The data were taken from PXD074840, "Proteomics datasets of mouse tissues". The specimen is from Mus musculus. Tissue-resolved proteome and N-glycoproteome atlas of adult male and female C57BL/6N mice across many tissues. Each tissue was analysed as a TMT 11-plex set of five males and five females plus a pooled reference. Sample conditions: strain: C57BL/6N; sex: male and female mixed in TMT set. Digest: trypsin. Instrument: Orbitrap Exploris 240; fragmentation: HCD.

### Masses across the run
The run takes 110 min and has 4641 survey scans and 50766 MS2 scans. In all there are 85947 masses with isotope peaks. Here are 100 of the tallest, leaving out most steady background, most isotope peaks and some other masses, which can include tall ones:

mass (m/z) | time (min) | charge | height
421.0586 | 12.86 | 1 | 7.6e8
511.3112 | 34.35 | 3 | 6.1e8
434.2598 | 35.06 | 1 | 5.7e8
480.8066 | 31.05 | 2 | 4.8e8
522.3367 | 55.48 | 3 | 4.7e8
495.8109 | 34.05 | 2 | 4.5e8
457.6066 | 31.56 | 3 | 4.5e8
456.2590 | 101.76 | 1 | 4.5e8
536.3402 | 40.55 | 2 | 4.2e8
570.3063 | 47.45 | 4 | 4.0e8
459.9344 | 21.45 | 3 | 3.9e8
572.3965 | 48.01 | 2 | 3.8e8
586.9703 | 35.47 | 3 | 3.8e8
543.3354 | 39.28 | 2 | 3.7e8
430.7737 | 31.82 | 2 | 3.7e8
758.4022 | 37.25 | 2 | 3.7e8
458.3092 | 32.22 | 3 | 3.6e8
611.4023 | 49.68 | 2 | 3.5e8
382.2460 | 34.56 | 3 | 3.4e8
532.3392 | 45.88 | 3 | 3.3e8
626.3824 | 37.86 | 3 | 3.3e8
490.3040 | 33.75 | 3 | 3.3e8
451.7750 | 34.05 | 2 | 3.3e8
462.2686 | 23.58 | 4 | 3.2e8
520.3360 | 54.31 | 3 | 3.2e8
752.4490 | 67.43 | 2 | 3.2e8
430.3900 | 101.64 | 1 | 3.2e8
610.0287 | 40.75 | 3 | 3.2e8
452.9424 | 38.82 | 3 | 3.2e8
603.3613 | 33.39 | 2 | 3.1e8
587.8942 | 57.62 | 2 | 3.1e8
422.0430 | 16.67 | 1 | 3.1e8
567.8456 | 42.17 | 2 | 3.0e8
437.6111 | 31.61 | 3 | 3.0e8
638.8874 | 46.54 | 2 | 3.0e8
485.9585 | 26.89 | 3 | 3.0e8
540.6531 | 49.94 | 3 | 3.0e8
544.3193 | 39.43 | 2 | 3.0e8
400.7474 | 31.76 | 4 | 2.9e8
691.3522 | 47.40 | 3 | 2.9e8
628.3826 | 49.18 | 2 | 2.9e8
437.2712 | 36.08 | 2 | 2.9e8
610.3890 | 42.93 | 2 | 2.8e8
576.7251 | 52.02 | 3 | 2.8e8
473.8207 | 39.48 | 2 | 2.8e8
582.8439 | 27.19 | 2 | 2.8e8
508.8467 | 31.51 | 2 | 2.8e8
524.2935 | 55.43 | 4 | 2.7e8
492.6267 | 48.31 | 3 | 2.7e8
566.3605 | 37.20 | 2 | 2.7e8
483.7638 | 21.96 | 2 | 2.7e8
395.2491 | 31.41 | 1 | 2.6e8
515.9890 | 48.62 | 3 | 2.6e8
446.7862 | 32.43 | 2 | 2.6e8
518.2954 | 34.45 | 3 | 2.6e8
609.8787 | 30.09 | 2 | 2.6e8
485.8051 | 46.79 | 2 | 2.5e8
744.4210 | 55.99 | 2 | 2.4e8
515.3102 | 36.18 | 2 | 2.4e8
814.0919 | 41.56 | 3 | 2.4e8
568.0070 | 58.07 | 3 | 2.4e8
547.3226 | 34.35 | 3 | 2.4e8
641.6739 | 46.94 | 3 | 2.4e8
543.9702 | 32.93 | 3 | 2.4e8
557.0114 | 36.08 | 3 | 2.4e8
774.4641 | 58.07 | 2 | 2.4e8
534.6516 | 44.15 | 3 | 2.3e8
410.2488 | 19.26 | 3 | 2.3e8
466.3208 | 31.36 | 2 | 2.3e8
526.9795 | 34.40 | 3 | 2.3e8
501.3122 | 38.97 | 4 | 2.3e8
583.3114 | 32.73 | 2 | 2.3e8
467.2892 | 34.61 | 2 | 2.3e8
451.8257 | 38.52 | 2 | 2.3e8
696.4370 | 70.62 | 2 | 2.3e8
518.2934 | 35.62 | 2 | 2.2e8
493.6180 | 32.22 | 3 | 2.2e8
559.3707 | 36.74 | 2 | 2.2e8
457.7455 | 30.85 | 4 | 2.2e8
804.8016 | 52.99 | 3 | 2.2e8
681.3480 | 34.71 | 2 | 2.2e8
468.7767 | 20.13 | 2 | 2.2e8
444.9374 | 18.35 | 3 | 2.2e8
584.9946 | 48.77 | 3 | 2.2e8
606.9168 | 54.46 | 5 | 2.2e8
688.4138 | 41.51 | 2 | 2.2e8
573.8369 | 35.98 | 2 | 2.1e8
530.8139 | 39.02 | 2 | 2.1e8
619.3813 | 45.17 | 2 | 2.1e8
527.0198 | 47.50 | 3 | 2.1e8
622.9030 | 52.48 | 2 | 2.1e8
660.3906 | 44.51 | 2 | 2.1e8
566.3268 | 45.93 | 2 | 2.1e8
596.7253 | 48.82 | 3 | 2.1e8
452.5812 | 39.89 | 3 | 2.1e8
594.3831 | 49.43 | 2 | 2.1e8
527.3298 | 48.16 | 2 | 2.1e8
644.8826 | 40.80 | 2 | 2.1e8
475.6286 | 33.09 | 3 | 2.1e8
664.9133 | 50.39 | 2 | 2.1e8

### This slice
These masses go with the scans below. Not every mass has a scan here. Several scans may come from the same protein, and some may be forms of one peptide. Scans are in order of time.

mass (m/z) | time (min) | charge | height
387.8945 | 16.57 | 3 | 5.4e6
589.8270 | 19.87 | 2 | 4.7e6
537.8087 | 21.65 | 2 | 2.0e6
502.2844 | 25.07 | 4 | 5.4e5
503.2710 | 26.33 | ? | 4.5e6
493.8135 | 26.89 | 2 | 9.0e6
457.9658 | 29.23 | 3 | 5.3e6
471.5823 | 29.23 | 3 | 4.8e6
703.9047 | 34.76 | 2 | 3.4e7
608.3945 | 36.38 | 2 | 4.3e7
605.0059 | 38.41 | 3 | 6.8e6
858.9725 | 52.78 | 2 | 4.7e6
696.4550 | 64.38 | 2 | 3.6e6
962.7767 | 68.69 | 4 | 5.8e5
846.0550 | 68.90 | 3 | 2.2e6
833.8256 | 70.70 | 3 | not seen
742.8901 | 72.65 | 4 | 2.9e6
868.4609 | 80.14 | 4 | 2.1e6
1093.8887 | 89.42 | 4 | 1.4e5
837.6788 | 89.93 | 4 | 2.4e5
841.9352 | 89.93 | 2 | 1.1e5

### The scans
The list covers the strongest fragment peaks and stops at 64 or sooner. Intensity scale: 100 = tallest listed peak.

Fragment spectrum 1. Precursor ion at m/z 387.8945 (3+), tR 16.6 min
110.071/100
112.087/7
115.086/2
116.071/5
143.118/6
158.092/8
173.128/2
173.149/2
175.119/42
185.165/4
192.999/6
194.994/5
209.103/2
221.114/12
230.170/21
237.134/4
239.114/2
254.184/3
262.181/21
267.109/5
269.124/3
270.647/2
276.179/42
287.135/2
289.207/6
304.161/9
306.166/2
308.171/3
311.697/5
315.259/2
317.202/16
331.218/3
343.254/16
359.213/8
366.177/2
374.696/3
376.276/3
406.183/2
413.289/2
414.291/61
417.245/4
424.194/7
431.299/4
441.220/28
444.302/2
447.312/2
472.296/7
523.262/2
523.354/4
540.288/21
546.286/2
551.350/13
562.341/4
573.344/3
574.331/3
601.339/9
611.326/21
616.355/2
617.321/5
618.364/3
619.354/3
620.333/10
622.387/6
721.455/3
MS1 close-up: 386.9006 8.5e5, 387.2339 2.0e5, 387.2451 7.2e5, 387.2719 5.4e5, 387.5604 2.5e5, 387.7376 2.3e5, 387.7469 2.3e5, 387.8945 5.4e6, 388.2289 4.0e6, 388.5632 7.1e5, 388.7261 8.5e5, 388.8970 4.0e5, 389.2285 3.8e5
Proposed peptide: [TMT6plex]-LAHAVHER - 0.99
Source protein: Acyl-coenzyme A thioesterase 1 (Acot1, O55137)
Explained peaks: 175.119 is y1 +R | 304.161 is y2 +E | 441.220 is y3 +H | 221.114 is y3++ | 540.288 is y4 +V | 270.647 is y4++ | 611.326 is y5 +A | 306.166 is y5++ | 374.696 is y6++ +H | 343.254 is b1 +[TMT6plex]-L | 414.291 is b2 +A | 551.350 is b3 +H | 276.179 is b3++ | 622.387 is b4 +A | 311.697 is b4++ | 721.455 is b5 +V | 158.092 is y1-NH3 | 287.135 is y2-NH3 | 424.194 is y3-NH3 | 523.262 is y4-NH3 | 315.259 is a1 | 523.354 is a3 | 209.103 is AH internal | 237.134 is VH internal | 239.114 is HE-CO internal | 267.109 is HE internal | 308.171 is HAV internal | 366.177 is VHE internal | 110.071 is imm H | 112.087 is imm R-NH3 | 230.170 is whole tag

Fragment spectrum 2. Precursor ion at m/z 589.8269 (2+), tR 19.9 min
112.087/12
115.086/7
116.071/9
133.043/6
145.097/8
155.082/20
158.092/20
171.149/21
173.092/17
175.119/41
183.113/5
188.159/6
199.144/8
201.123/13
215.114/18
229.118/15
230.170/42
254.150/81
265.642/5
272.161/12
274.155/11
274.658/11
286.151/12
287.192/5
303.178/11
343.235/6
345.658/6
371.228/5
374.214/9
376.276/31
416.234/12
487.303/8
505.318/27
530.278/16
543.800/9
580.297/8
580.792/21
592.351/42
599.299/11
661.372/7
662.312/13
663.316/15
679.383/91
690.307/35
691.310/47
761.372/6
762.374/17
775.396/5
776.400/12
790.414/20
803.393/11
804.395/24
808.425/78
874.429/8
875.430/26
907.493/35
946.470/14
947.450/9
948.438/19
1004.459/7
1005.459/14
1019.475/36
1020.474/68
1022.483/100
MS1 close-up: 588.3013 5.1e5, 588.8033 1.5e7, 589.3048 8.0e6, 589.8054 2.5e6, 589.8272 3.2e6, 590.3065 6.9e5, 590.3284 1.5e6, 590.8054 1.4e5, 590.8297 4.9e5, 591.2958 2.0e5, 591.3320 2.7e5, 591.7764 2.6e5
Proposed peptide: ATVVESSEK[TMT6plex] - 0.99
Source protein: 14-3-3 protein gamma (Ywhag, P61982)
Explained peaks: 376.276 is y1 +K[TMT6plex] | 505.318 is y2 +E | 592.351 is y3 +S | 679.383 is y4 +S | 808.425 is y5 +E | 907.493 is y6 +V | 173.092 is b2 +AT | 272.161 is b3 +V | 371.228 is b4 +V | 487.303 is y2-H2O | 661.372 is y4-H2O | 790.414 is y5-H2O | 155.082 is b2-H2O | 254.150 is b3-H2O | 145.097 is a2 | 343.235 is a4 | 230.170 is whole tag

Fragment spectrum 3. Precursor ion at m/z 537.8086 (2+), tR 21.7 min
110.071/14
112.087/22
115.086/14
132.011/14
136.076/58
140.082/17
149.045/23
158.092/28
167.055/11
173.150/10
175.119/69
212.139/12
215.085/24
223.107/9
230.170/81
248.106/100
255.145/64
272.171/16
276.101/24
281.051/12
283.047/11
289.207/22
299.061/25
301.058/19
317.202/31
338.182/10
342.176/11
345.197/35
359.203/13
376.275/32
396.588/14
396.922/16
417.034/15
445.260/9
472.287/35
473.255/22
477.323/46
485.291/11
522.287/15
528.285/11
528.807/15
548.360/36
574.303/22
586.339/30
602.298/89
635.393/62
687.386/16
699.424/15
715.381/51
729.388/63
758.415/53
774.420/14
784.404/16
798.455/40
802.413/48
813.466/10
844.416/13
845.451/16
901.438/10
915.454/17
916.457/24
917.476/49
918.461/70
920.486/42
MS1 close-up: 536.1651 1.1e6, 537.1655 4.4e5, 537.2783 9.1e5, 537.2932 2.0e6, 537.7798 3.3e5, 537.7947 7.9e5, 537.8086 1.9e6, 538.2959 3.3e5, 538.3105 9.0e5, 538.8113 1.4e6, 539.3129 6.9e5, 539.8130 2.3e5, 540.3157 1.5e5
Proposed peptide: [TMT6plex]-QVENISR - 0.75; or [TMT6plex]-DGALELAR selected as M+1 - 0.05
Source protein: ATP-binding cassette sub-family C member 12 (Abcc12, Q80WJ6), if the peptide is right
Explained peaks, assuming the first: 175.119 is y1 +R | 359.203 is y6++ | 586.339 is b3 +[TMT6plex]-QVE | 813.466 is b5 +NI | 158.092 is y1-NH3 | 528.807 is parent-H2O++ | 112.087 is imm R-NH3 | 230.170 is whole tag
Likely co-fragmented peptide: [TMT6plex]-DQELSPR (2+), giving 272.171 is y2 | 472.287 is y4 | 473.255 is b2 | 602.298 is b3 | 715.381 is b4 | 729.388 is y6 | 802.413 is b5

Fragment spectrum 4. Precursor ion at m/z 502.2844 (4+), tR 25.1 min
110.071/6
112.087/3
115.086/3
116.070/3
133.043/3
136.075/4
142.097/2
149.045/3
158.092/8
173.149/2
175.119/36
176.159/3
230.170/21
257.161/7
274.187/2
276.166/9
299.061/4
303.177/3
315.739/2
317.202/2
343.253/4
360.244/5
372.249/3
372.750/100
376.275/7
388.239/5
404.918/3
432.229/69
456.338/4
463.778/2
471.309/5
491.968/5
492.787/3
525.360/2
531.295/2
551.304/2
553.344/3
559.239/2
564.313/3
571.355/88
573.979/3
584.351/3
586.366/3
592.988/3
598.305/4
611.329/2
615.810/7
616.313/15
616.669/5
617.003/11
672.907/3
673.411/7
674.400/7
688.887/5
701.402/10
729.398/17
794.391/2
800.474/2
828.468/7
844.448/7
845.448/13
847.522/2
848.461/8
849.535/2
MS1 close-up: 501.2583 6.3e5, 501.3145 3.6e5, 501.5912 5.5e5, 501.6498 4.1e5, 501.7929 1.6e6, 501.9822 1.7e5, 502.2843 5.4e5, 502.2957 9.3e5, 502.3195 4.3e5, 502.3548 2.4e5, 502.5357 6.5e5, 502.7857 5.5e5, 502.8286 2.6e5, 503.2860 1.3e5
Proposed peptide: [TMT6plex]-SAYQDRDK[TMT6plex]PAQIR - 0.90
Source protein: T-complex protein 1 subunit delta (Cct4, P80315)
Explained peaks: 175.119 is y1 +R | 584.351 is y5 | 471.309 is y6++ +K[TMT6plex] | 404.918 is y8+++ +RD | 317.202 is b1 +[TMT6plex]-S | 388.239 is b2 +A | 551.304 is b3 +Y | 794.391 is b5 +QD | 158.092 is y1-NH3 | 360.244 is a2 | 112.087 is imm R-NH3 | 136.075 is imm Y | 230.170 is whole tag

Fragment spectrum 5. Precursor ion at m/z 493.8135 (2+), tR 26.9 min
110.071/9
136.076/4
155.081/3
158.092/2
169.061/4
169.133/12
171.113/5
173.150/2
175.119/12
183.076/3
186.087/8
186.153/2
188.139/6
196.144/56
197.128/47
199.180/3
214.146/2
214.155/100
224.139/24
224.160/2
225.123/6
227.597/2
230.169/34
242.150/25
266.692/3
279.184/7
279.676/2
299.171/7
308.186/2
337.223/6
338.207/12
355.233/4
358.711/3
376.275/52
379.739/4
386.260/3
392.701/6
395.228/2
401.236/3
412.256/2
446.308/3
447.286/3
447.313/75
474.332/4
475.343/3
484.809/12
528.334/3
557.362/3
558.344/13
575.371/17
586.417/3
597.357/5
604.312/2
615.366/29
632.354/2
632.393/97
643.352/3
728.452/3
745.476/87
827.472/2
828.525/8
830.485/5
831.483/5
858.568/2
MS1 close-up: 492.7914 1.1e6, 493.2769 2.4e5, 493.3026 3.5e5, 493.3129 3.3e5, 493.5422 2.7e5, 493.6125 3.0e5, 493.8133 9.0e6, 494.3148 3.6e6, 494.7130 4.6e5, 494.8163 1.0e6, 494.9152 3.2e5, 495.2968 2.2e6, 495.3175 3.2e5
Proposed peptide: QILGQAK[TMT6plex] - 0.99
Source protein: Cytochrome c oxidase subunit NDUFA4 (Ndufa4, Q62425)
Explained peaks: 376.275 is y1 +K[TMT6plex] | 447.313 is y2 +A | 575.371 is y3 +Q | 632.393 is y4 +G | 745.476 is y5 +L | 858.568 is y6 +I | 242.150 is b2 +QI | 355.233 is b3 +L | 412.256 is b4 +G | 557.362 is y3-H2O | 558.344 is y3-NH3 | 615.366 is y4-NH3 | 308.186 is y4-NH3++ | 728.452 is y5-NH3 | 224.139 is b2-H2O | 225.123 is b2-NH3 | 337.223 is b3-H2O | 338.207 is b3-NH3 | 395.228 is b4-NH3 | 214.155 is a2 | 484.809 is parent-H2O++ | 158.092 is GQ-CO internal | 171.113 is LG internal | 186.087 is GQ internal | 299.171 is LGQ internal | 230.169 is whole tag

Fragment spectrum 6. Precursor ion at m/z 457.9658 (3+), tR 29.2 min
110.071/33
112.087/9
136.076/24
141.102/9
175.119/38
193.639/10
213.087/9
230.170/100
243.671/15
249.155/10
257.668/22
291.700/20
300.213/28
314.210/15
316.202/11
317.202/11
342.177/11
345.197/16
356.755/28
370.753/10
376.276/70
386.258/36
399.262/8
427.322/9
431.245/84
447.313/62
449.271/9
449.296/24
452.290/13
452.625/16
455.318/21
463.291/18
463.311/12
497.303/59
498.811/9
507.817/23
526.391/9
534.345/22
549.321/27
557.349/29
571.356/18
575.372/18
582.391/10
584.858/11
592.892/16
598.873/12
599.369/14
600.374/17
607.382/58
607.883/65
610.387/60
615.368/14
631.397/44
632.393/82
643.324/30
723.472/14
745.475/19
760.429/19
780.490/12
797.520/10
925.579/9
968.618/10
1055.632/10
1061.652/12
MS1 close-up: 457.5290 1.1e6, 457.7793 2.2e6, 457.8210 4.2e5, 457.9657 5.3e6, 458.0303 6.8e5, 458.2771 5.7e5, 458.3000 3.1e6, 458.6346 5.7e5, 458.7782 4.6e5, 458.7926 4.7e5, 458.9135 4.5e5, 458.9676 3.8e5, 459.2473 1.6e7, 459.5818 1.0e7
Compared with scan 5, the neutral mass is about 385.26 Da heavier. The peaks in common include that scan's y1, y2, y3, y4 and y5. Shifted by that mass: scan 5's b4 to 797.520 (b5 here).
Proposed peptide: [TMT6plex]-RQILGQAK[TMT6plex] - 0.99
Source protein: Cytochrome c oxidase subunit NDUFA4 (Ndufa4, Q62425)
Explained peaks: 376.276 is y1 +K[TMT6plex] | 447.313 is y2 +A | 575.372 is y3 +Q | 632.393 is y4 +G | 745.475 is y5 +L | 193.639 is b1++ +[TMT6plex]-R | 257.668 is b2++ +Q | 314.210 is b3++ +I | 370.753 is b4++ +L | 797.520 is b5 +G | 399.262 is b5++ | 925.579 is b6 +Q | 463.291 is b6++ | 498.811 is b7++ +A | 615.368 is y4-NH3 | 497.303 is b2-NH3 | 249.155 is b2-NH3++ | 610.387 is b3-NH3 | 723.472 is b4-NH3 | 780.490 is b5-NH3 | 452.290 is parent-NH3+++ | 112.087 is imm R-NH3 | 230.170 is whole tag | 452.625 is parent-NH3+++ M+1

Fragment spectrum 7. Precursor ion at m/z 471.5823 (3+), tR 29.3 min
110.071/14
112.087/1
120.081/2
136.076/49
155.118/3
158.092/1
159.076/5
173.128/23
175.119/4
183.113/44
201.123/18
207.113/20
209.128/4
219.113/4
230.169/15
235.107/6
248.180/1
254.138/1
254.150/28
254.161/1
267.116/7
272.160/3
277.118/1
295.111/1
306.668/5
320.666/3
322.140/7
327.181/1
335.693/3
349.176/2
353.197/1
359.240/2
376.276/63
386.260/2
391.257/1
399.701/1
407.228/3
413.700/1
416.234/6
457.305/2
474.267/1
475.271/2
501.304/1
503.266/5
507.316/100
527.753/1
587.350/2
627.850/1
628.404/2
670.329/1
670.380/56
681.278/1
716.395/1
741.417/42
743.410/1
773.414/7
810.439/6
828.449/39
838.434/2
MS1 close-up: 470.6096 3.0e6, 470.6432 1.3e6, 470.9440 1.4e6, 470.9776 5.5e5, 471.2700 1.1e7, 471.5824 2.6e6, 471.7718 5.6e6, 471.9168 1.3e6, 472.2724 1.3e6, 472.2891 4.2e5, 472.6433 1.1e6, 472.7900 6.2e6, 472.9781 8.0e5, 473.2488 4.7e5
Proposed peptide: [TMT6plex]-ADSHGELDLAR - 0.90
Source protein: Acyl-coenzyme A thioesterase 1 (Acot1, O55137) (or a close relative)
Explained peaks: 175.119 is y1 +R | 359.240 is y3 +LA | 474.267 is y4 +D | 587.350 is y5 +L | 716.395 is y6 +E | 773.414 is y7 +G | 416.234 is b2 +[TMT6plex]-AD | 503.266 is b3 +S | 320.666 is b4++ +H | 349.176 is b5++ +G | 413.700 is b6++ +E | 527.753 is b8++ +LD | 158.092 is y1-NH3 | 475.271 is a3 | 110.071 is imm H | 112.087 is imm R-NH3 | 230.169 is whole tag

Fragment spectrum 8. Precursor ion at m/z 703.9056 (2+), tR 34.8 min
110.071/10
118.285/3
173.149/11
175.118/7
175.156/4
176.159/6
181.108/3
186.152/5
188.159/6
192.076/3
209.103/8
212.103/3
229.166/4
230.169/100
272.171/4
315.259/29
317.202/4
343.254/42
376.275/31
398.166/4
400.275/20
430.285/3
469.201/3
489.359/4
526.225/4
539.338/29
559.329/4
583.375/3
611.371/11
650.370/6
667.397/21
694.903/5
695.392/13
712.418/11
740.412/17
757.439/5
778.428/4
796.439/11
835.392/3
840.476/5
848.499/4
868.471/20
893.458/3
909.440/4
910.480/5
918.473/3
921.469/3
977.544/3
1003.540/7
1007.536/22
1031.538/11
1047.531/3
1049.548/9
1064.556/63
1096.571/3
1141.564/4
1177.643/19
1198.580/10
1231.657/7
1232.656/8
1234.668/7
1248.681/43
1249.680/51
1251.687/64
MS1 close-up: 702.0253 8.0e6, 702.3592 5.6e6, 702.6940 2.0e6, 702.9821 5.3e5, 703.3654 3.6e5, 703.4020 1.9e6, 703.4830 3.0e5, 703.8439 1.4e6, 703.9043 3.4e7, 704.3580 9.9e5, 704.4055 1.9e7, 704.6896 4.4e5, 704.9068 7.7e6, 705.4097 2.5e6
Proposed peptide: [TMT6plex]-LGPNEQYK[TMT6plex] - 0.99
Source protein: Cytochrome c oxidase subunit NDUFA4 (Ndufa4, Q62425)
Explained peaks: 376.275 is y1 +K[TMT6plex] | 539.338 is y2 +Y | 667.397 is y3 +Q | 796.439 is y4 +E | 910.480 is y5 +N | 1007.536 is y6 +P | 1064.556 is y7 +G | 343.254 is b1 +[TMT6plex]-L | 400.275 is b2 +G | 611.371 is b4 +PN | 740.412 is b5 +E | 868.471 is b6 +Q | 1031.538 is b7 +Y | 650.370 is y3-NH3 | 778.428 is y4-H2O | 893.458 is y5-NH3 | 1047.531 is y7-NH3 | 315.259 is a1 | 583.375 is a4 | 712.418 is a5 | 840.476 is a6 | 1003.540 is a7 | 694.903 is parent-H2O++ | 695.392 is parent-NH3++ | 212.103 is PN internal | 398.166 is GPNE internal | 469.201 is PNEQ internal | 230.169 is whole tag
Likely co-fragmented peptide: [TMT6plex]-SLEQSGSLK[TMT6plex] (2+), giving 430.285 is b2 | 489.359 is y2 | 559.329 is b3 | 848.499 is y6 | 918.473 is b7 | 977.544 is y7

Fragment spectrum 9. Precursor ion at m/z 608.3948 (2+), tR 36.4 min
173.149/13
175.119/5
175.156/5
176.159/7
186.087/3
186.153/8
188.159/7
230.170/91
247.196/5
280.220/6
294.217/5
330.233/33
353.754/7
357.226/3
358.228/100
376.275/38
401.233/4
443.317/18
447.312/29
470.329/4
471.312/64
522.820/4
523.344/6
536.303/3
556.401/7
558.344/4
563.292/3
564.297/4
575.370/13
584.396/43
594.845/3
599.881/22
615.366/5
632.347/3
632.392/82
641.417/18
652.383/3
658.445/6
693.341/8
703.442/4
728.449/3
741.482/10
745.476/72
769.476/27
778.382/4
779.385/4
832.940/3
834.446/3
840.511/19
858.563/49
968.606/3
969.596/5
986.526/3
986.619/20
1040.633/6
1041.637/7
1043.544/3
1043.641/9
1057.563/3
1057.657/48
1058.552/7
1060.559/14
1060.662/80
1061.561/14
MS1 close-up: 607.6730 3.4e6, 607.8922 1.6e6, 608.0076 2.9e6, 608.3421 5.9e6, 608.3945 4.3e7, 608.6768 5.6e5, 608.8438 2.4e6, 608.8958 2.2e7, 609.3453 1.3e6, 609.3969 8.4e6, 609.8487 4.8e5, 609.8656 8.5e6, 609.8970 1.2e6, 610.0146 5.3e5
Against scan 5, this peptide measures about 229.16 Da heavier. The peaks in common include that scan's y1, y2, y3, y4, y5 and y6. Shifted by that mass: that scan's b2 to 471.312, b3 to 584.396, b4 to 641.417.
Proposed peptide: [TMT6plex]-QILGQAK[TMT6plex] - 0.99
Source protein: Cytochrome c oxidase subunit NDUFA4 (Ndufa4, Q62425)
Explained peaks: 376.275 is y1 +K[TMT6plex] | 447.312 is y2 +A | 575.370 is y3 +Q | 632.392 is y4 +G | 745.476 is y5 +L | 858.563 is y6 +I | 358.228 is b1 +[TMT6plex]-Q | 471.312 is b2 +I | 584.396 is b3 +L | 641.417 is b4 +G | 769.476 is b5 +Q | 840.511 is b6 +A | 558.344 is y3-NH3 | 615.366 is y4-NH3 | 728.449 is y5-NH3 | 330.233 is a1 | 443.317 is a2 | 556.401 is a3 | 741.482 is a5 | 599.881 is parent-NH3++ | 186.087 is GQ internal | 230.170 is whole tag

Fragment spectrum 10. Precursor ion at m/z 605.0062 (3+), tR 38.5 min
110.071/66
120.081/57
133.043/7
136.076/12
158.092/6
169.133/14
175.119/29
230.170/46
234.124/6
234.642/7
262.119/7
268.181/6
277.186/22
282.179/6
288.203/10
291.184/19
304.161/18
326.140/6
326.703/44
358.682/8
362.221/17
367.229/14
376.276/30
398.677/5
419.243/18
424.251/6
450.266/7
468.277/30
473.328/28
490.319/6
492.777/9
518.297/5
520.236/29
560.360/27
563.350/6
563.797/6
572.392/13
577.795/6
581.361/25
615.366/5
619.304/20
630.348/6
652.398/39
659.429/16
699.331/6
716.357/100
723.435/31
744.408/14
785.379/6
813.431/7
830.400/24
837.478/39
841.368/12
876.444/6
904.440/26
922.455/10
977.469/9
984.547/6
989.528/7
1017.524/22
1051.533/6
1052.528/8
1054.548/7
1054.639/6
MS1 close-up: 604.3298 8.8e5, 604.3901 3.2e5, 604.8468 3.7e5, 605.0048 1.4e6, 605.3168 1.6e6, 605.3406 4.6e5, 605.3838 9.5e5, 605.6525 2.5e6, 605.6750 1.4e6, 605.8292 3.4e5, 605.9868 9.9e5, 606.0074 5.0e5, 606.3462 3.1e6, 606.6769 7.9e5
Proposed peptide: [TMT6plex]-QLGSEC[Carbamidomethyl]LHVSPK[TMT6plex] - 0.99
Source protein: Acyl-coenzyme A thioesterase 1 (Acot1, O55137)
Explained peaks: 376.276 is y1 +K[TMT6plex] | 473.328 is y2 +P | 560.360 is y3 +S | 659.429 is y4 +V | 615.366 is b4 | 744.408 is b5 +E | 904.440 is b6 +C[Carbamidomethyl] | 1017.524 is b7 +L | 577.795 is b8++ +H | 876.444 is a6 | 989.528 is a7 | 110.071 is imm H | 133.043 is imm C(cam) | 230.170 is whole tag

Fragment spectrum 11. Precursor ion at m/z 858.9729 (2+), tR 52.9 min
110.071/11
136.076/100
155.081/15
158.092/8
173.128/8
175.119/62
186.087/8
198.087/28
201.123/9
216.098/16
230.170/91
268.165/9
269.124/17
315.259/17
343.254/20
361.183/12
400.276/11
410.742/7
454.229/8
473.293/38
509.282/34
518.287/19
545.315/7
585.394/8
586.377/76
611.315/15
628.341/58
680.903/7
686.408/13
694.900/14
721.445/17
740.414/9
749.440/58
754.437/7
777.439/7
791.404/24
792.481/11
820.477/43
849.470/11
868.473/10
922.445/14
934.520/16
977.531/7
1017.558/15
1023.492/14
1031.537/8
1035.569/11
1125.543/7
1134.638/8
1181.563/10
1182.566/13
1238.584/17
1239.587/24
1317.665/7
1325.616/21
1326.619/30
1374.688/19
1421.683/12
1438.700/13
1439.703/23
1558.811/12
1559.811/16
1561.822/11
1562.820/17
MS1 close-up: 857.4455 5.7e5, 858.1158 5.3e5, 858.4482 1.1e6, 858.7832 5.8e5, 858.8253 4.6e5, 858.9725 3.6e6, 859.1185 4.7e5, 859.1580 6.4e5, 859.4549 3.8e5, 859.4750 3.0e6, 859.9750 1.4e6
Relative to scan 8, this peptide measures about 310.13 Da heavier. Recurring here: scan 8's b1, b2, b5, b6 and b7. Shifted by that mass: scan 8's y1 to 686.408 (y3 here), y2 to 849.470 (y4 here), y3 to 977.531 (y5 here), y6 to 1317.665 (y8 here), y7 to 1374.688 (y9 here).
Proposed peptide: [TMT6plex]-LGPNEQYK[TMT6plex]FY - 0.75
Source protein: Cytochrome c oxidase subunit NDUFA4 (Ndufa4, Q62425), if the peptide is right
Explained peaks: 686.408 is y3 +K[TMT6plex]FY | 849.470 is y4 +Y | 977.531 is y5 +Q | 1317.665 is y8 +PNE | 1374.688 is y9 +G | 343.254 is b1 +[TMT6plex]-L | 400.276 is b2 +G | 740.414 is b5 +PNE | 868.473 is b6 +Q | 1031.537 is b7 +Y | 694.900 is b8++ +K[TMT6plex] | 315.259 is a1 | 136.076 is imm Y | 230.170 is whole tag

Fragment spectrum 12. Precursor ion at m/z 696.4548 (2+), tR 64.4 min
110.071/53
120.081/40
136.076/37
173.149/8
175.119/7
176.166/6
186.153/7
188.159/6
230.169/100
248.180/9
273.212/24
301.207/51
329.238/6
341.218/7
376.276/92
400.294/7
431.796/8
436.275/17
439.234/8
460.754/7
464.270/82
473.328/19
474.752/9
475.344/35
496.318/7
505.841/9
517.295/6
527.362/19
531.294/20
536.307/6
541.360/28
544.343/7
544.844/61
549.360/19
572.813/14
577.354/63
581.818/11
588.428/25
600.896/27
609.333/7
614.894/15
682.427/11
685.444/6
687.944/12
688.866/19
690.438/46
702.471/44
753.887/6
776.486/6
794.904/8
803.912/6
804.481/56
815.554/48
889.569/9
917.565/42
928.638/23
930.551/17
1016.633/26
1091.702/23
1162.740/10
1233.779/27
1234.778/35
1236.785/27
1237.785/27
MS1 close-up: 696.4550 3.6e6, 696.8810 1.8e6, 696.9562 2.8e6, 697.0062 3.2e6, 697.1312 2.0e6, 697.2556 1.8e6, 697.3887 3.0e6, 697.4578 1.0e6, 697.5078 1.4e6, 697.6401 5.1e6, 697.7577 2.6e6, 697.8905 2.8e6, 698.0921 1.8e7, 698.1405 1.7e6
Proposed peptide: [TMT6plex]-AYILNLVK[TMT6plex] - 0.99
Source protein: T-complex protein 1 subunit delta (Cct4, P80315)
Explained peaks: 376.276 is y1 +K[TMT6plex] | 475.344 is y2 +V | 588.428 is y3 +L | 702.471 is y4 +N | 815.554 is y5 +L | 928.638 is y6 +I | 1091.702 is y7 +Y | 301.207 is b1 +[TMT6plex]-A | 464.270 is b2 +Y | 577.354 is b3 +I | 690.438 is b4 +L | 804.481 is b5 +N | 917.565 is b6 +L | 1016.633 is b7 +V | 685.444 is y4-NH3 | 273.212 is a1 | 436.275 is a2 | 549.360 is a3 | 776.486 is a5 | 889.569 is a6 | 687.944 is parent-NH3++ | 341.218 is ILN internal | 136.076 is imm Y | 230.169 is whole tag

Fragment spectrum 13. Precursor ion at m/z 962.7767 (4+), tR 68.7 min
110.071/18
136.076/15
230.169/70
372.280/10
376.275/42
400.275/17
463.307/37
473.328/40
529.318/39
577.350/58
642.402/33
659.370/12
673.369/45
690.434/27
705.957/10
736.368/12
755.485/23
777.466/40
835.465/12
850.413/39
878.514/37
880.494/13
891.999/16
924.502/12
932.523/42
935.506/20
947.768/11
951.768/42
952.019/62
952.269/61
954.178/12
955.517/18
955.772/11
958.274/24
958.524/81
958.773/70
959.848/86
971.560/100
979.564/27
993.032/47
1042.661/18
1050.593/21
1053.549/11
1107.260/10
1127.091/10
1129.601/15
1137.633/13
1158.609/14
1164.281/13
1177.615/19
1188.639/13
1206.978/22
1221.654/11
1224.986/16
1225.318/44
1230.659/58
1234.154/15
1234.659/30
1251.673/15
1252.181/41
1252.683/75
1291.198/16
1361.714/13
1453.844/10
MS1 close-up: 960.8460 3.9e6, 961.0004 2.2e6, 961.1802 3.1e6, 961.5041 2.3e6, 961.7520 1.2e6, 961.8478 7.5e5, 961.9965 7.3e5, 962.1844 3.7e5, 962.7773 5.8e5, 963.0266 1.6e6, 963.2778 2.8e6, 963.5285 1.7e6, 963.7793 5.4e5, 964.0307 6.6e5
Proposed peptide: [TMT6plex]-GLEILTDMSRPVQLSDRETLLNSATTSLNSK[TMT6plex] - 0.99
Source protein: T-complex protein 1 subunit delta (Cct4, P80315)
Explained peaks: 376.275 is y1 +K[TMT6plex] | 463.307 is y2 +S | 577.350 is y3 +N | 690.434 is y4 +L | 777.466 is y5 +S | 878.514 is y6 +T | 979.564 is y7 +T | 1050.593 is y8 +A | 1137.633 is y9 +S | 1251.673 is y10 +N | 932.523 is y15++ | 1252.181 is y21++ | 959.848 is y24+++ +MSR | 1107.260 is y28+++ | 400.275 is b2 +[TMT6plex]-GL | 529.318 is b3 +E | 642.402 is b4 +I | 755.485 is b5 +L | 971.560 is b7 +TD | 673.369 is b10++ +MSR | 835.465 is b13++ +PVQ | 891.999 is b14++ +L | 993.032 is b16++ +SD | 1053.549 is b27+++ | 1127.091 is b18-NH3++ | 1177.615 is b19-NH3++ | 1234.154 is b20-NH3++ | 372.280 is a2 | 958.274 is parent-H2O++++ | 958.524 is parent-NH3++++ | 230.169 is whole tag | 958.773 is parent-NH3++++ M+1 | 1234.659 is b20-NH3++ M+1 | 1252.683 is y21++ M+1

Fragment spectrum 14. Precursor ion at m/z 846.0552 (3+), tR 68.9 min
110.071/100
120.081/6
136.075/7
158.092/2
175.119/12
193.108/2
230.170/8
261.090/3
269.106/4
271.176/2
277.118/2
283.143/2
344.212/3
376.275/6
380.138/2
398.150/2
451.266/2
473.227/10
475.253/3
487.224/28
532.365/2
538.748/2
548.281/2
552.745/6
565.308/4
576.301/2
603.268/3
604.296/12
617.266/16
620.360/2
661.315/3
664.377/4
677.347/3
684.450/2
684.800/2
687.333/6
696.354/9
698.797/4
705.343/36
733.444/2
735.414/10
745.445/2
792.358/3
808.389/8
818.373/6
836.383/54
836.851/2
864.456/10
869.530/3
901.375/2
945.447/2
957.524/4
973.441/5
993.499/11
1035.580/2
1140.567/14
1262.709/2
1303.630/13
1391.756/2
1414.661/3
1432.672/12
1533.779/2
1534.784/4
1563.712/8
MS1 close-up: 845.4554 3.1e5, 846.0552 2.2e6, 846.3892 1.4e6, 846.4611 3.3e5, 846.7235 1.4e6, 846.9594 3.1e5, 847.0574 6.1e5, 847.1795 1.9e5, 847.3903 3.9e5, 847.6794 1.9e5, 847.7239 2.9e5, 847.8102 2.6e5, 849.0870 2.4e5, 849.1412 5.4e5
Proposed peptide: [TMT6plex]-NMETMHMEYFEEAVNYLR - 0.99
Source protein: Acyl-coenzyme A thioesterase 1 (Acot1, O55137)
Explained peaks: 175.119 is y1 +R | 451.266 is y3 +YL | 565.308 is y4 +N | 664.377 is y5 +V | 735.414 is y6 +A | 864.456 is y7 +E | 993.499 is y8 +E | 1140.567 is y9 +F | 1303.630 is y10 +Y | 1432.672 is y11 +E | 1563.712 is y12 +M | 344.212 is b1 +[TMT6plex]-N | 475.253 is b2 +M | 604.296 is b3 +E | 705.343 is b4 +T | 836.383 is b5 +M | 973.441 is b6 +H | 487.224 is b6++ | 552.745 is b7++ +M | 617.266 is b8++ +E | 698.797 is b9++ +Y | 836.851 is b11++ +FE | 901.375 is b12++ +E | 158.092 is y1-NH3 | 271.176 is y2-NH3 | 548.281 is y4-NH3 | 1414.661 is y11-H2O | 687.333 is b4-H2O | 818.373 is b5-H2O | 576.301 is a3 | 677.347 is a4 | 808.389 is a5 | 945.447 is a6 | 261.090 is ME internal | 269.106 is MH internal | 277.118 is FE internal | 380.138 is HME-H2O internal | 398.150 is HME internal | 110.071 is imm H | 120.081 is imm F | 136.075 is imm Y | 230.170 is whole tag

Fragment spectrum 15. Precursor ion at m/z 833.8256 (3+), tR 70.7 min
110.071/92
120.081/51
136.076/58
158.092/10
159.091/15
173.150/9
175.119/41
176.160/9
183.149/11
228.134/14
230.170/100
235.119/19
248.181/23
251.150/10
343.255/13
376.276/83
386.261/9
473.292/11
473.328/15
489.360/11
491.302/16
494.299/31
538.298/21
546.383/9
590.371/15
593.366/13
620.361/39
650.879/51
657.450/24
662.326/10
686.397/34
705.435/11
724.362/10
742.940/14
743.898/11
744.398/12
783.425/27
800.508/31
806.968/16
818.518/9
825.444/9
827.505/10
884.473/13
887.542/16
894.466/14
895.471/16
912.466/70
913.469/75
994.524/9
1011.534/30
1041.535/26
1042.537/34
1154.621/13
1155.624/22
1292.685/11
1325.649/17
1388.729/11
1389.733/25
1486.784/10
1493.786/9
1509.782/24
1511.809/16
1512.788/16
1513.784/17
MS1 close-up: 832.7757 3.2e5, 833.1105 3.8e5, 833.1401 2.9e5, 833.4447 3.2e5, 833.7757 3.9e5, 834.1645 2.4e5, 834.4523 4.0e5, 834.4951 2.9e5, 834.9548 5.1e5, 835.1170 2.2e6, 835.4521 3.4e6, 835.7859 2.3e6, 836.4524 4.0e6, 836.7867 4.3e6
Proposed peptide: [TMT6plex]-DGLK[TMT6plex]DVVDALQSPLVDK[TMT6plex] - 0.99
Source protein: Acyl-coenzyme A thioesterase 1 (Acot1, O55137)
Explained peaks: 376.276 is y1 +K[TMT6plex] | 491.302 is y2 +D | 590.371 is y3 +V | 800.508 is y5 +PL | 887.542 is y6 +S | 494.299 is b5++ | 593.366 is b7++ +VV | 650.879 is b8++ +D | 686.397 is b9++ +A | 742.940 is b10++ +L | 806.968 is b11++ +Q | 473.292 is y2-H2O | 230.170 is whole tag

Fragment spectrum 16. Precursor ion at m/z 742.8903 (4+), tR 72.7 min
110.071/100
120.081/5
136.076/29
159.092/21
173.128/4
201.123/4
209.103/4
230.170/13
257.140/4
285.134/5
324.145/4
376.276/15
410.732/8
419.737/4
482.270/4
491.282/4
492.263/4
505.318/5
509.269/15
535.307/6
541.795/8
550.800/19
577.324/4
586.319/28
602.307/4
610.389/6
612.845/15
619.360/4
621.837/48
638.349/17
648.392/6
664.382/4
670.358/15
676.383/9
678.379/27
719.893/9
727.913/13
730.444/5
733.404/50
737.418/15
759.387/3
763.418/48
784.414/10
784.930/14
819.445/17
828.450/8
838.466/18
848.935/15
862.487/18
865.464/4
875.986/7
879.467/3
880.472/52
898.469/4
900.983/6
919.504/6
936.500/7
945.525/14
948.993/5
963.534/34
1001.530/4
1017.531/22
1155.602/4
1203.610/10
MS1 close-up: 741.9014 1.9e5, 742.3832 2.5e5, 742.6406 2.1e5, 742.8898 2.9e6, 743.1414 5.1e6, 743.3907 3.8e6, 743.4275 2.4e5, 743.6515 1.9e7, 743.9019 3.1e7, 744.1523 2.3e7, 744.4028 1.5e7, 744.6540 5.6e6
Proposed peptide: [TMT6plex]-GFGFVTYATVEEVDAAMNARPHK[TMT6plex] - 0.99
Source protein: Heterogeneous nuclear ribonucleoprotein A1 (Hnrnpa1, P49312)
Explained peaks: 376.276 is y1 +K[TMT6plex] | 610.389 is y3 +PH | 577.324 is y8++ | 612.845 is y9++ +A | 670.358 is y10++ +D | 719.893 is y11++ +V | 784.414 is y12++ +E | 848.935 is y13++ +E | 898.469 is y14++ +V | 948.993 is y15++ +T | 491.282 is b3 +[TMT6plex]-GFG | 638.349 is b4 +F | 737.418 is b5 +V | 838.466 is b6 +T | 1001.530 is b7 +Y | 1155.602 is b9-H2O | 110.071 is imm H | 120.081 is imm F | 136.076 is imm Y | 230.170 is whole tag
Likely co-fragmented peptide: [TMT6plex]-FASLDVTHAALVNSLWHFGGNEK[TMT6plex] (4+), giving 505.318 is y2 | 535.307 is b3 | 619.360 is y3 | 648.392 is b4 | 676.383 is y4 | 733.404 is y5 | 763.418 is b5 | 862.487 is b6 | 880.472 is y6 | 963.534 is b7 | 1017.531 is y7 | 1203.610 is y8

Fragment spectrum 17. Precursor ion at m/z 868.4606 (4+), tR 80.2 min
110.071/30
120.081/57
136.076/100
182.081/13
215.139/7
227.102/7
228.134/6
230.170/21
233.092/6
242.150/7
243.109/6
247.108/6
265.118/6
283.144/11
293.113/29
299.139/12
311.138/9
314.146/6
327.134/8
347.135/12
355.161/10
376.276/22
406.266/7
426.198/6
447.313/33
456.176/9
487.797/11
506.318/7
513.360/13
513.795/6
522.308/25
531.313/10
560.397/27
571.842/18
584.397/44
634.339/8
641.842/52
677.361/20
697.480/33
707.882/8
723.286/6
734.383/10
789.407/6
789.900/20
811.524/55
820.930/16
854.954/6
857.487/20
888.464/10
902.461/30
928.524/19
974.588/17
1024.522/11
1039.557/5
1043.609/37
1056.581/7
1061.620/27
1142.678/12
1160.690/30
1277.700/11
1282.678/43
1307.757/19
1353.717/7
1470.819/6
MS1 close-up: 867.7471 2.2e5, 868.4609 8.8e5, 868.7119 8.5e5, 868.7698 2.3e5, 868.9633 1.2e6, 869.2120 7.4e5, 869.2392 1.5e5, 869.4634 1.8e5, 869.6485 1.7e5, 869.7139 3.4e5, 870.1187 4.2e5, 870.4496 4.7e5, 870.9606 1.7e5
Proposed peptide: [TMT6plex]-LGLALNYSVFYYEIQNAPEQAC[Carbamidomethyl]HLAK[TMT6plex] - 0.99
Source protein: 14-3-3 protein gamma (Ywhag, P61982)
Explained peaks: 376.276 is y1 +K[TMT6plex] | 447.313 is y2 +A | 560.397 is y3 +L | 857.487 is y5 +C[Carbamidomethyl]H | 928.524 is y6 +A | 1056.581 is y7 +Q | 1282.678 is y9 +PE | 641.842 is y9++ | 1353.717 is y10 +A | 677.361 is y10++ | 734.383 is y11++ +N | 854.954 is y13++ +IQ | 1024.522 is y24+++ | 513.360 is b3 +[TMT6plex]-LGL | 584.397 is b4 +A | 697.480 is b5 +L | 811.524 is b6 +N | 974.588 is b7 +Y | 1061.620 is b8 +S | 1160.690 is b9 +V | 1307.757 is b10 +F | 1470.819 is b11 +Y | 1039.557 is y7-NH3 | 789.407 is y12-H2O++ | 789.900 is y12-NH3++ | 1043.609 is b8-H2O | 1142.678 is b9-H2O | 227.102 is PE internal | 228.134 is LN internal | 242.150 is IQ internal | 243.109 is QN internal | 265.118 is YE-CO internal | 283.144 is FY-CO internal | 293.113 is YE internal | 299.139 is YY-CO internal | 311.138 is FY internal | 314.146 is QNA internal | 327.134 is YY internal | 355.161 is PEQ internal | 426.198 is APEQ internal | 456.176 is YYE internal | 723.286 is PEQAC[Carbamidomethyl]H internal | 110.071 is imm H | 120.081 is imm F | 136.076 is imm Y | 230.170 is whole tag

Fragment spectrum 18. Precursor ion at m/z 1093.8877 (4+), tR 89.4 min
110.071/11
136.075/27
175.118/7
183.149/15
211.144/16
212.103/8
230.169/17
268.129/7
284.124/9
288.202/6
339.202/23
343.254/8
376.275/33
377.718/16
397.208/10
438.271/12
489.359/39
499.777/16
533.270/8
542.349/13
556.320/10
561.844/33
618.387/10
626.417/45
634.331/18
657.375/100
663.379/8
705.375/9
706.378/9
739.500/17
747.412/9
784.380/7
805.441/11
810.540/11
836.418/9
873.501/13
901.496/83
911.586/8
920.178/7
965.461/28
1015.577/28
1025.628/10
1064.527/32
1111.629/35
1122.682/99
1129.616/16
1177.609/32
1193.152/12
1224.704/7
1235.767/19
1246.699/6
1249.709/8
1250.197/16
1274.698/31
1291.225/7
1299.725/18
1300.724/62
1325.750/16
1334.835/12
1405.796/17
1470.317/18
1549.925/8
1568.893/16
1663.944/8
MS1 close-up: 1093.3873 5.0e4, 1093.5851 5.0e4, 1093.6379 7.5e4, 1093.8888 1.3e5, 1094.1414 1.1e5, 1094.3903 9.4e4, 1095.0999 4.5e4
Proposed peptide: [TMT6plex]-LAQDPFPLYPGELLEK[TMT6plex]DITPLQVVLPNTALHLK[TMT6plex] selected as M+2 - 0.55; or [TMT6plex]-LAQDPFPLYPGELLEK[TMT6plex]DITPLQ[Deamidated]VVLPNTALHLK[TMT6plex] selected as M+1 - 0.40
Source protein: Major vault protein (Mvp, Q9EQK5)
Explained peaks, assuming the first: 376.275 is y1 +K[TMT6plex] | 489.359 is y2 +L | 626.417 is y3 +H | 739.500 is y4 +L | 810.540 is y5 +A | 911.586 is y6 +T | 1025.628 is y7 +N | 1122.682 is y8 +P | 561.844 is y8++ | 1235.767 is y9 +L | 618.387 is y9++ | 1334.835 is y10 +V | 343.254 is b1 +[TMT6plex]-L | 542.349 is b3 +AQ | 657.375 is b4 +D | 901.496 is b6 +PF | 1111.629 is b8 +PL | 1274.698 is b9 +Y | 1193.152 is b17++ | 1249.709 is b18++ +I | 1291.225 is b19-H2O++ | 873.501 is a6 | 1246.699 is a9 | 183.149 is PL-CO internal | 211.144 is PL internal | 212.103 is PN internal | 284.124 is PGE internal | 339.202 is PLQ internal | 397.208 is PGEL internal | 438.271 is PLQV internal | 634.331 is PNTALH internal | 110.071 is imm H | 136.075 is imm Y | 230.169 is whole tag

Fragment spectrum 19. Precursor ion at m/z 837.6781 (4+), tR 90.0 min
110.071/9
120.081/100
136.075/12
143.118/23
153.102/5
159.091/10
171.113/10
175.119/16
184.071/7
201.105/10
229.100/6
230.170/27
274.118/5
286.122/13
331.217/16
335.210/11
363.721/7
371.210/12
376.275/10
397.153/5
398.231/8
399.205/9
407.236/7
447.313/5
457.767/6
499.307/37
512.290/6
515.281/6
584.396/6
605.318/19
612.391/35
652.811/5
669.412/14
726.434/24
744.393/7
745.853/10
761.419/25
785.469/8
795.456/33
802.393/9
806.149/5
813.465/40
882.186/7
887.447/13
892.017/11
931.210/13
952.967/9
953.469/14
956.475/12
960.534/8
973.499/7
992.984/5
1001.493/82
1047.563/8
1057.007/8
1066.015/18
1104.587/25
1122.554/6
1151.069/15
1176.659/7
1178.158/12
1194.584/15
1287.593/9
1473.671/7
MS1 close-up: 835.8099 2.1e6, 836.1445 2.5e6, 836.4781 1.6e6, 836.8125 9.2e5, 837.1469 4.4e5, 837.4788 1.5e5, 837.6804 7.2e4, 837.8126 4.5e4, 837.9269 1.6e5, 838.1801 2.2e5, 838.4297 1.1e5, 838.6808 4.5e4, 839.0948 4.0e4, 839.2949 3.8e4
Proposed peptide: [TMT6plex]-TPALGGSFSGLEPMGLLWAMEPDRPFWR - 0.99
Source protein: Acyl-coenzyme A thioesterase 1 (Acot1, O55137) (or a close relative)
Explained peaks: 175.119 is y1 +R | 605.318 is y4 +PFW | 761.419 is y5 +R | 973.499 is y7 +PD | 652.811 is y10++ +AME | 745.853 is y11++ +W | 802.393 is y12++ +L | 887.447 is y14++ +GL | 952.967 is y15++ +M | 1001.493 is y16++ +P | 1066.015 is y17++ +E | 1122.554 is y18++ +L | 1151.069 is y19++ +G | 1194.584 is y20++ +S | 331.217 is b1 +[TMT6plex]-T | 499.307 is b3 +PA | 612.391 is b4 +L | 669.412 is b5 +G | 726.434 is b6 +G | 813.465 is b7 +S | 960.534 is b8 +F | 1047.563 is b9 +S | 1104.587 is b10 +G | 744.393 is y5-NH3 | 956.475 is y7-NH3 | 1287.593 is y10-NH3 | 1473.671 is y11-NH3 | 992.984 is y16-NH3++ | 1057.007 is y17-H2O++ | 795.456 is b7-H2O | 584.396 is a4 | 785.469 is a7 | 143.118 is LG-CO internal | 171.113 is LG internal | 201.105 is PM-CO internal | 229.100 is PM internal | 286.122 is PMG internal | 371.210 is LWA internal | 399.205 is PMGL internal | 512.290 is PMGLL internal | 120.081 is imm F | 159.091 is imm W | 230.170 is whole tag | 953.469 is y15++ M+1

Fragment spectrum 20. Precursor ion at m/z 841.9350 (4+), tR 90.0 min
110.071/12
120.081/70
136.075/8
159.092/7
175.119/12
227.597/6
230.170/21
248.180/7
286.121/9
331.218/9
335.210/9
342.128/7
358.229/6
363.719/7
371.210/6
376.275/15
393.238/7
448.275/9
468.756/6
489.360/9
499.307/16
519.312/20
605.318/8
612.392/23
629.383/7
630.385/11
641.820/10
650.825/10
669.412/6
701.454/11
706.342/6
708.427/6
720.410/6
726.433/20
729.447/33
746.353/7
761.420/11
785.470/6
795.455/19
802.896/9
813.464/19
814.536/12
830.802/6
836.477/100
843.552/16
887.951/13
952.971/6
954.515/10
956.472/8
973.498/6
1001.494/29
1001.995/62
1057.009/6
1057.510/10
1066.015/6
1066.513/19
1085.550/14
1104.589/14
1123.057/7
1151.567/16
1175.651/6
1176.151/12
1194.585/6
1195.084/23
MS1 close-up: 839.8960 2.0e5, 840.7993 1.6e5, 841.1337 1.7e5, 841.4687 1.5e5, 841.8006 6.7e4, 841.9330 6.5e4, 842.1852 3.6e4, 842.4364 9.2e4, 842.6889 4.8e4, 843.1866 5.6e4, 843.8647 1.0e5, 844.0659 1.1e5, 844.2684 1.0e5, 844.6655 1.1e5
Proposed peptide: [TMT6plex]-TPALGGSFSGLEPM[Oxidation]GLLWAMEPDRPFWR selected as M+1 - 0.45; or [TMT6plex]-TPALGGSFSGLEPMGLLWAM[Oxidation]EPDRPFWR selected as M+1 - 0.35; or [TMT6plex]-TPALGGSFSGLEP[Oxidation]MGLLWAMEPDRPFWR selected as M+1 - 0.05
Source protein: Acyl-coenzyme A thioesterase 1 (Acot1, O55137) (or a close relative)
Explained peaks, assuming the first: 175.119 is y1 +R | 605.318 is y4 +PFW | 761.420 is y5 +R | 973.498 is y7 +PD | 331.218 is b1 +[TMT6plex]-T | 499.307 is b3 +PA | 612.392 is b4 +L | 669.412 is b5 +G | 726.433 is b6 +G | 813.464 is b7 +S | 1104.589 is b10 +FSG | 956.472 is y7-NH3 | 708.427 is b6-H2O | 795.455 is b7-H2O | 785.470 is a7 | 342.128 is EPD internal | 371.210 is LWA internal | 120.081 is imm F | 159.092 is imm W | 230.170 is whole tag

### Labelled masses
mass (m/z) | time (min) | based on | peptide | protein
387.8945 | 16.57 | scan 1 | [TMT6plex]-LAHAVHER | Acot1
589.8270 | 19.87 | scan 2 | ATVVESSEK[TMT6plex] | Ywhag
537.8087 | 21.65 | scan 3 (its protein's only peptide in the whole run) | [TMT6plex]-QVENISR (uncertain) | Abcc12, if the peptide is right (rests on one peptide)
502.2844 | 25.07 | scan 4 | [TMT6plex]-SAYQDRDK[TMT6plex]PAQIR | Cct4
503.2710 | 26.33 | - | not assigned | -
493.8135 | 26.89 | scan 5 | QILGQAK[TMT6plex] | Ndufa4
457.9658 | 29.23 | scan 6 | [TMT6plex]-RQILGQAK[TMT6plex] | Ndufa4
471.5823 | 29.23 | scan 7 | [TMT6plex]-ADSHGELDLAR | Acot1 (or a close relative)
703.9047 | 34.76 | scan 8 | [TMT6plex]-LGPNEQYK[TMT6plex] | Ndufa4
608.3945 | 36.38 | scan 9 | [TMT6plex]-QILGQAK[TMT6plex] | Ndufa4
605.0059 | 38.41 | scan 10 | [TMT6plex]-QLGSEC[Carbamidomethyl]LHVSPK[TMT6plex] | Acot1
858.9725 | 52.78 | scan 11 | [TMT6plex]-LGPNEQYK[TMT6plex]FY (uncertain) | Ndufa4, if the peptide is right
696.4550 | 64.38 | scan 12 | [TMT6plex]-AYILNLVK[TMT6plex] | Cct4
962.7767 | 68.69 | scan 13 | [TMT6plex]-GLEILTDMSRPVQLSDRETLLNSATTSLNSK[TMT6plex] | Cct4
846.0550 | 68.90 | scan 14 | [TMT6plex]-NMETMHMEYFEEAVNYLR | Acot1
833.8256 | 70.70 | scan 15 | [TMT6plex]-DGLK[TMT6plex]DVVDALQSPLVDK[TMT6plex] | Acot1
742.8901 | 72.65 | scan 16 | [TMT6plex]-GFGFVTYATVEEVDAAMNARPHK[TMT6plex] | Hnrnpa1
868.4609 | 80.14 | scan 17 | [TMT6plex]-LGLALNYSVFYYEIQNAPEQAC[Carbamidomethyl]HLAK[TMT6plex] | Ywhag
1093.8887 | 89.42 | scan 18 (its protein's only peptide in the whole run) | [TMT6plex]-LAQDPFPLYPGELLEK[TMT6plex]DITPLQVVLPNTALHLK[TMT6plex] selected as M+2 (uncertain) | Mvp (rests on one peptide)
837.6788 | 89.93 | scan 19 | [TMT6plex]-TPALGGSFSGLEPMGLLWAMEPDRPFWR | Acot1 (or a close relative)
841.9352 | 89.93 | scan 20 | [TMT6plex]-TPALGGSFSGLEPM[Oxidation]GLLWAMEPDRPFWR selected as M+1 (site uncertain) | Acot1 (or a close relative)

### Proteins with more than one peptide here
- Scans 1, 7, 10, 14, 15, 19 and 20: 6 peptides of Acyl-coenzyme A thioesterase 1 (Acot1, O55137). These scans cover residues 54-92, 120-127, 199-216, 287-303 and 407-418 of its 419 residues. 2 of the peptides could also come from a close relative.
- Scans 2 and 17: 2 peptides of 14-3-3 protein gamma (Ywhag, P61982). These scans cover residues 144-152 and 173-198 of its 247 residues.
- Scans 4, 12 and 13: 3 peptides of T-complex protein 1 subunit delta (Cct4, P80315). These scans cover residues 22-34, 144-174 and 281-288 of its 539 residues.
- Scans 5, 6, 8 and 9: 3 peptides of Cytochrome c oxidase subunit NDUFA4 (Ndufa4, Q62425). These scans cover residues 3-10 and 57-64 of its 82 residues. Scan 11 may belong here too.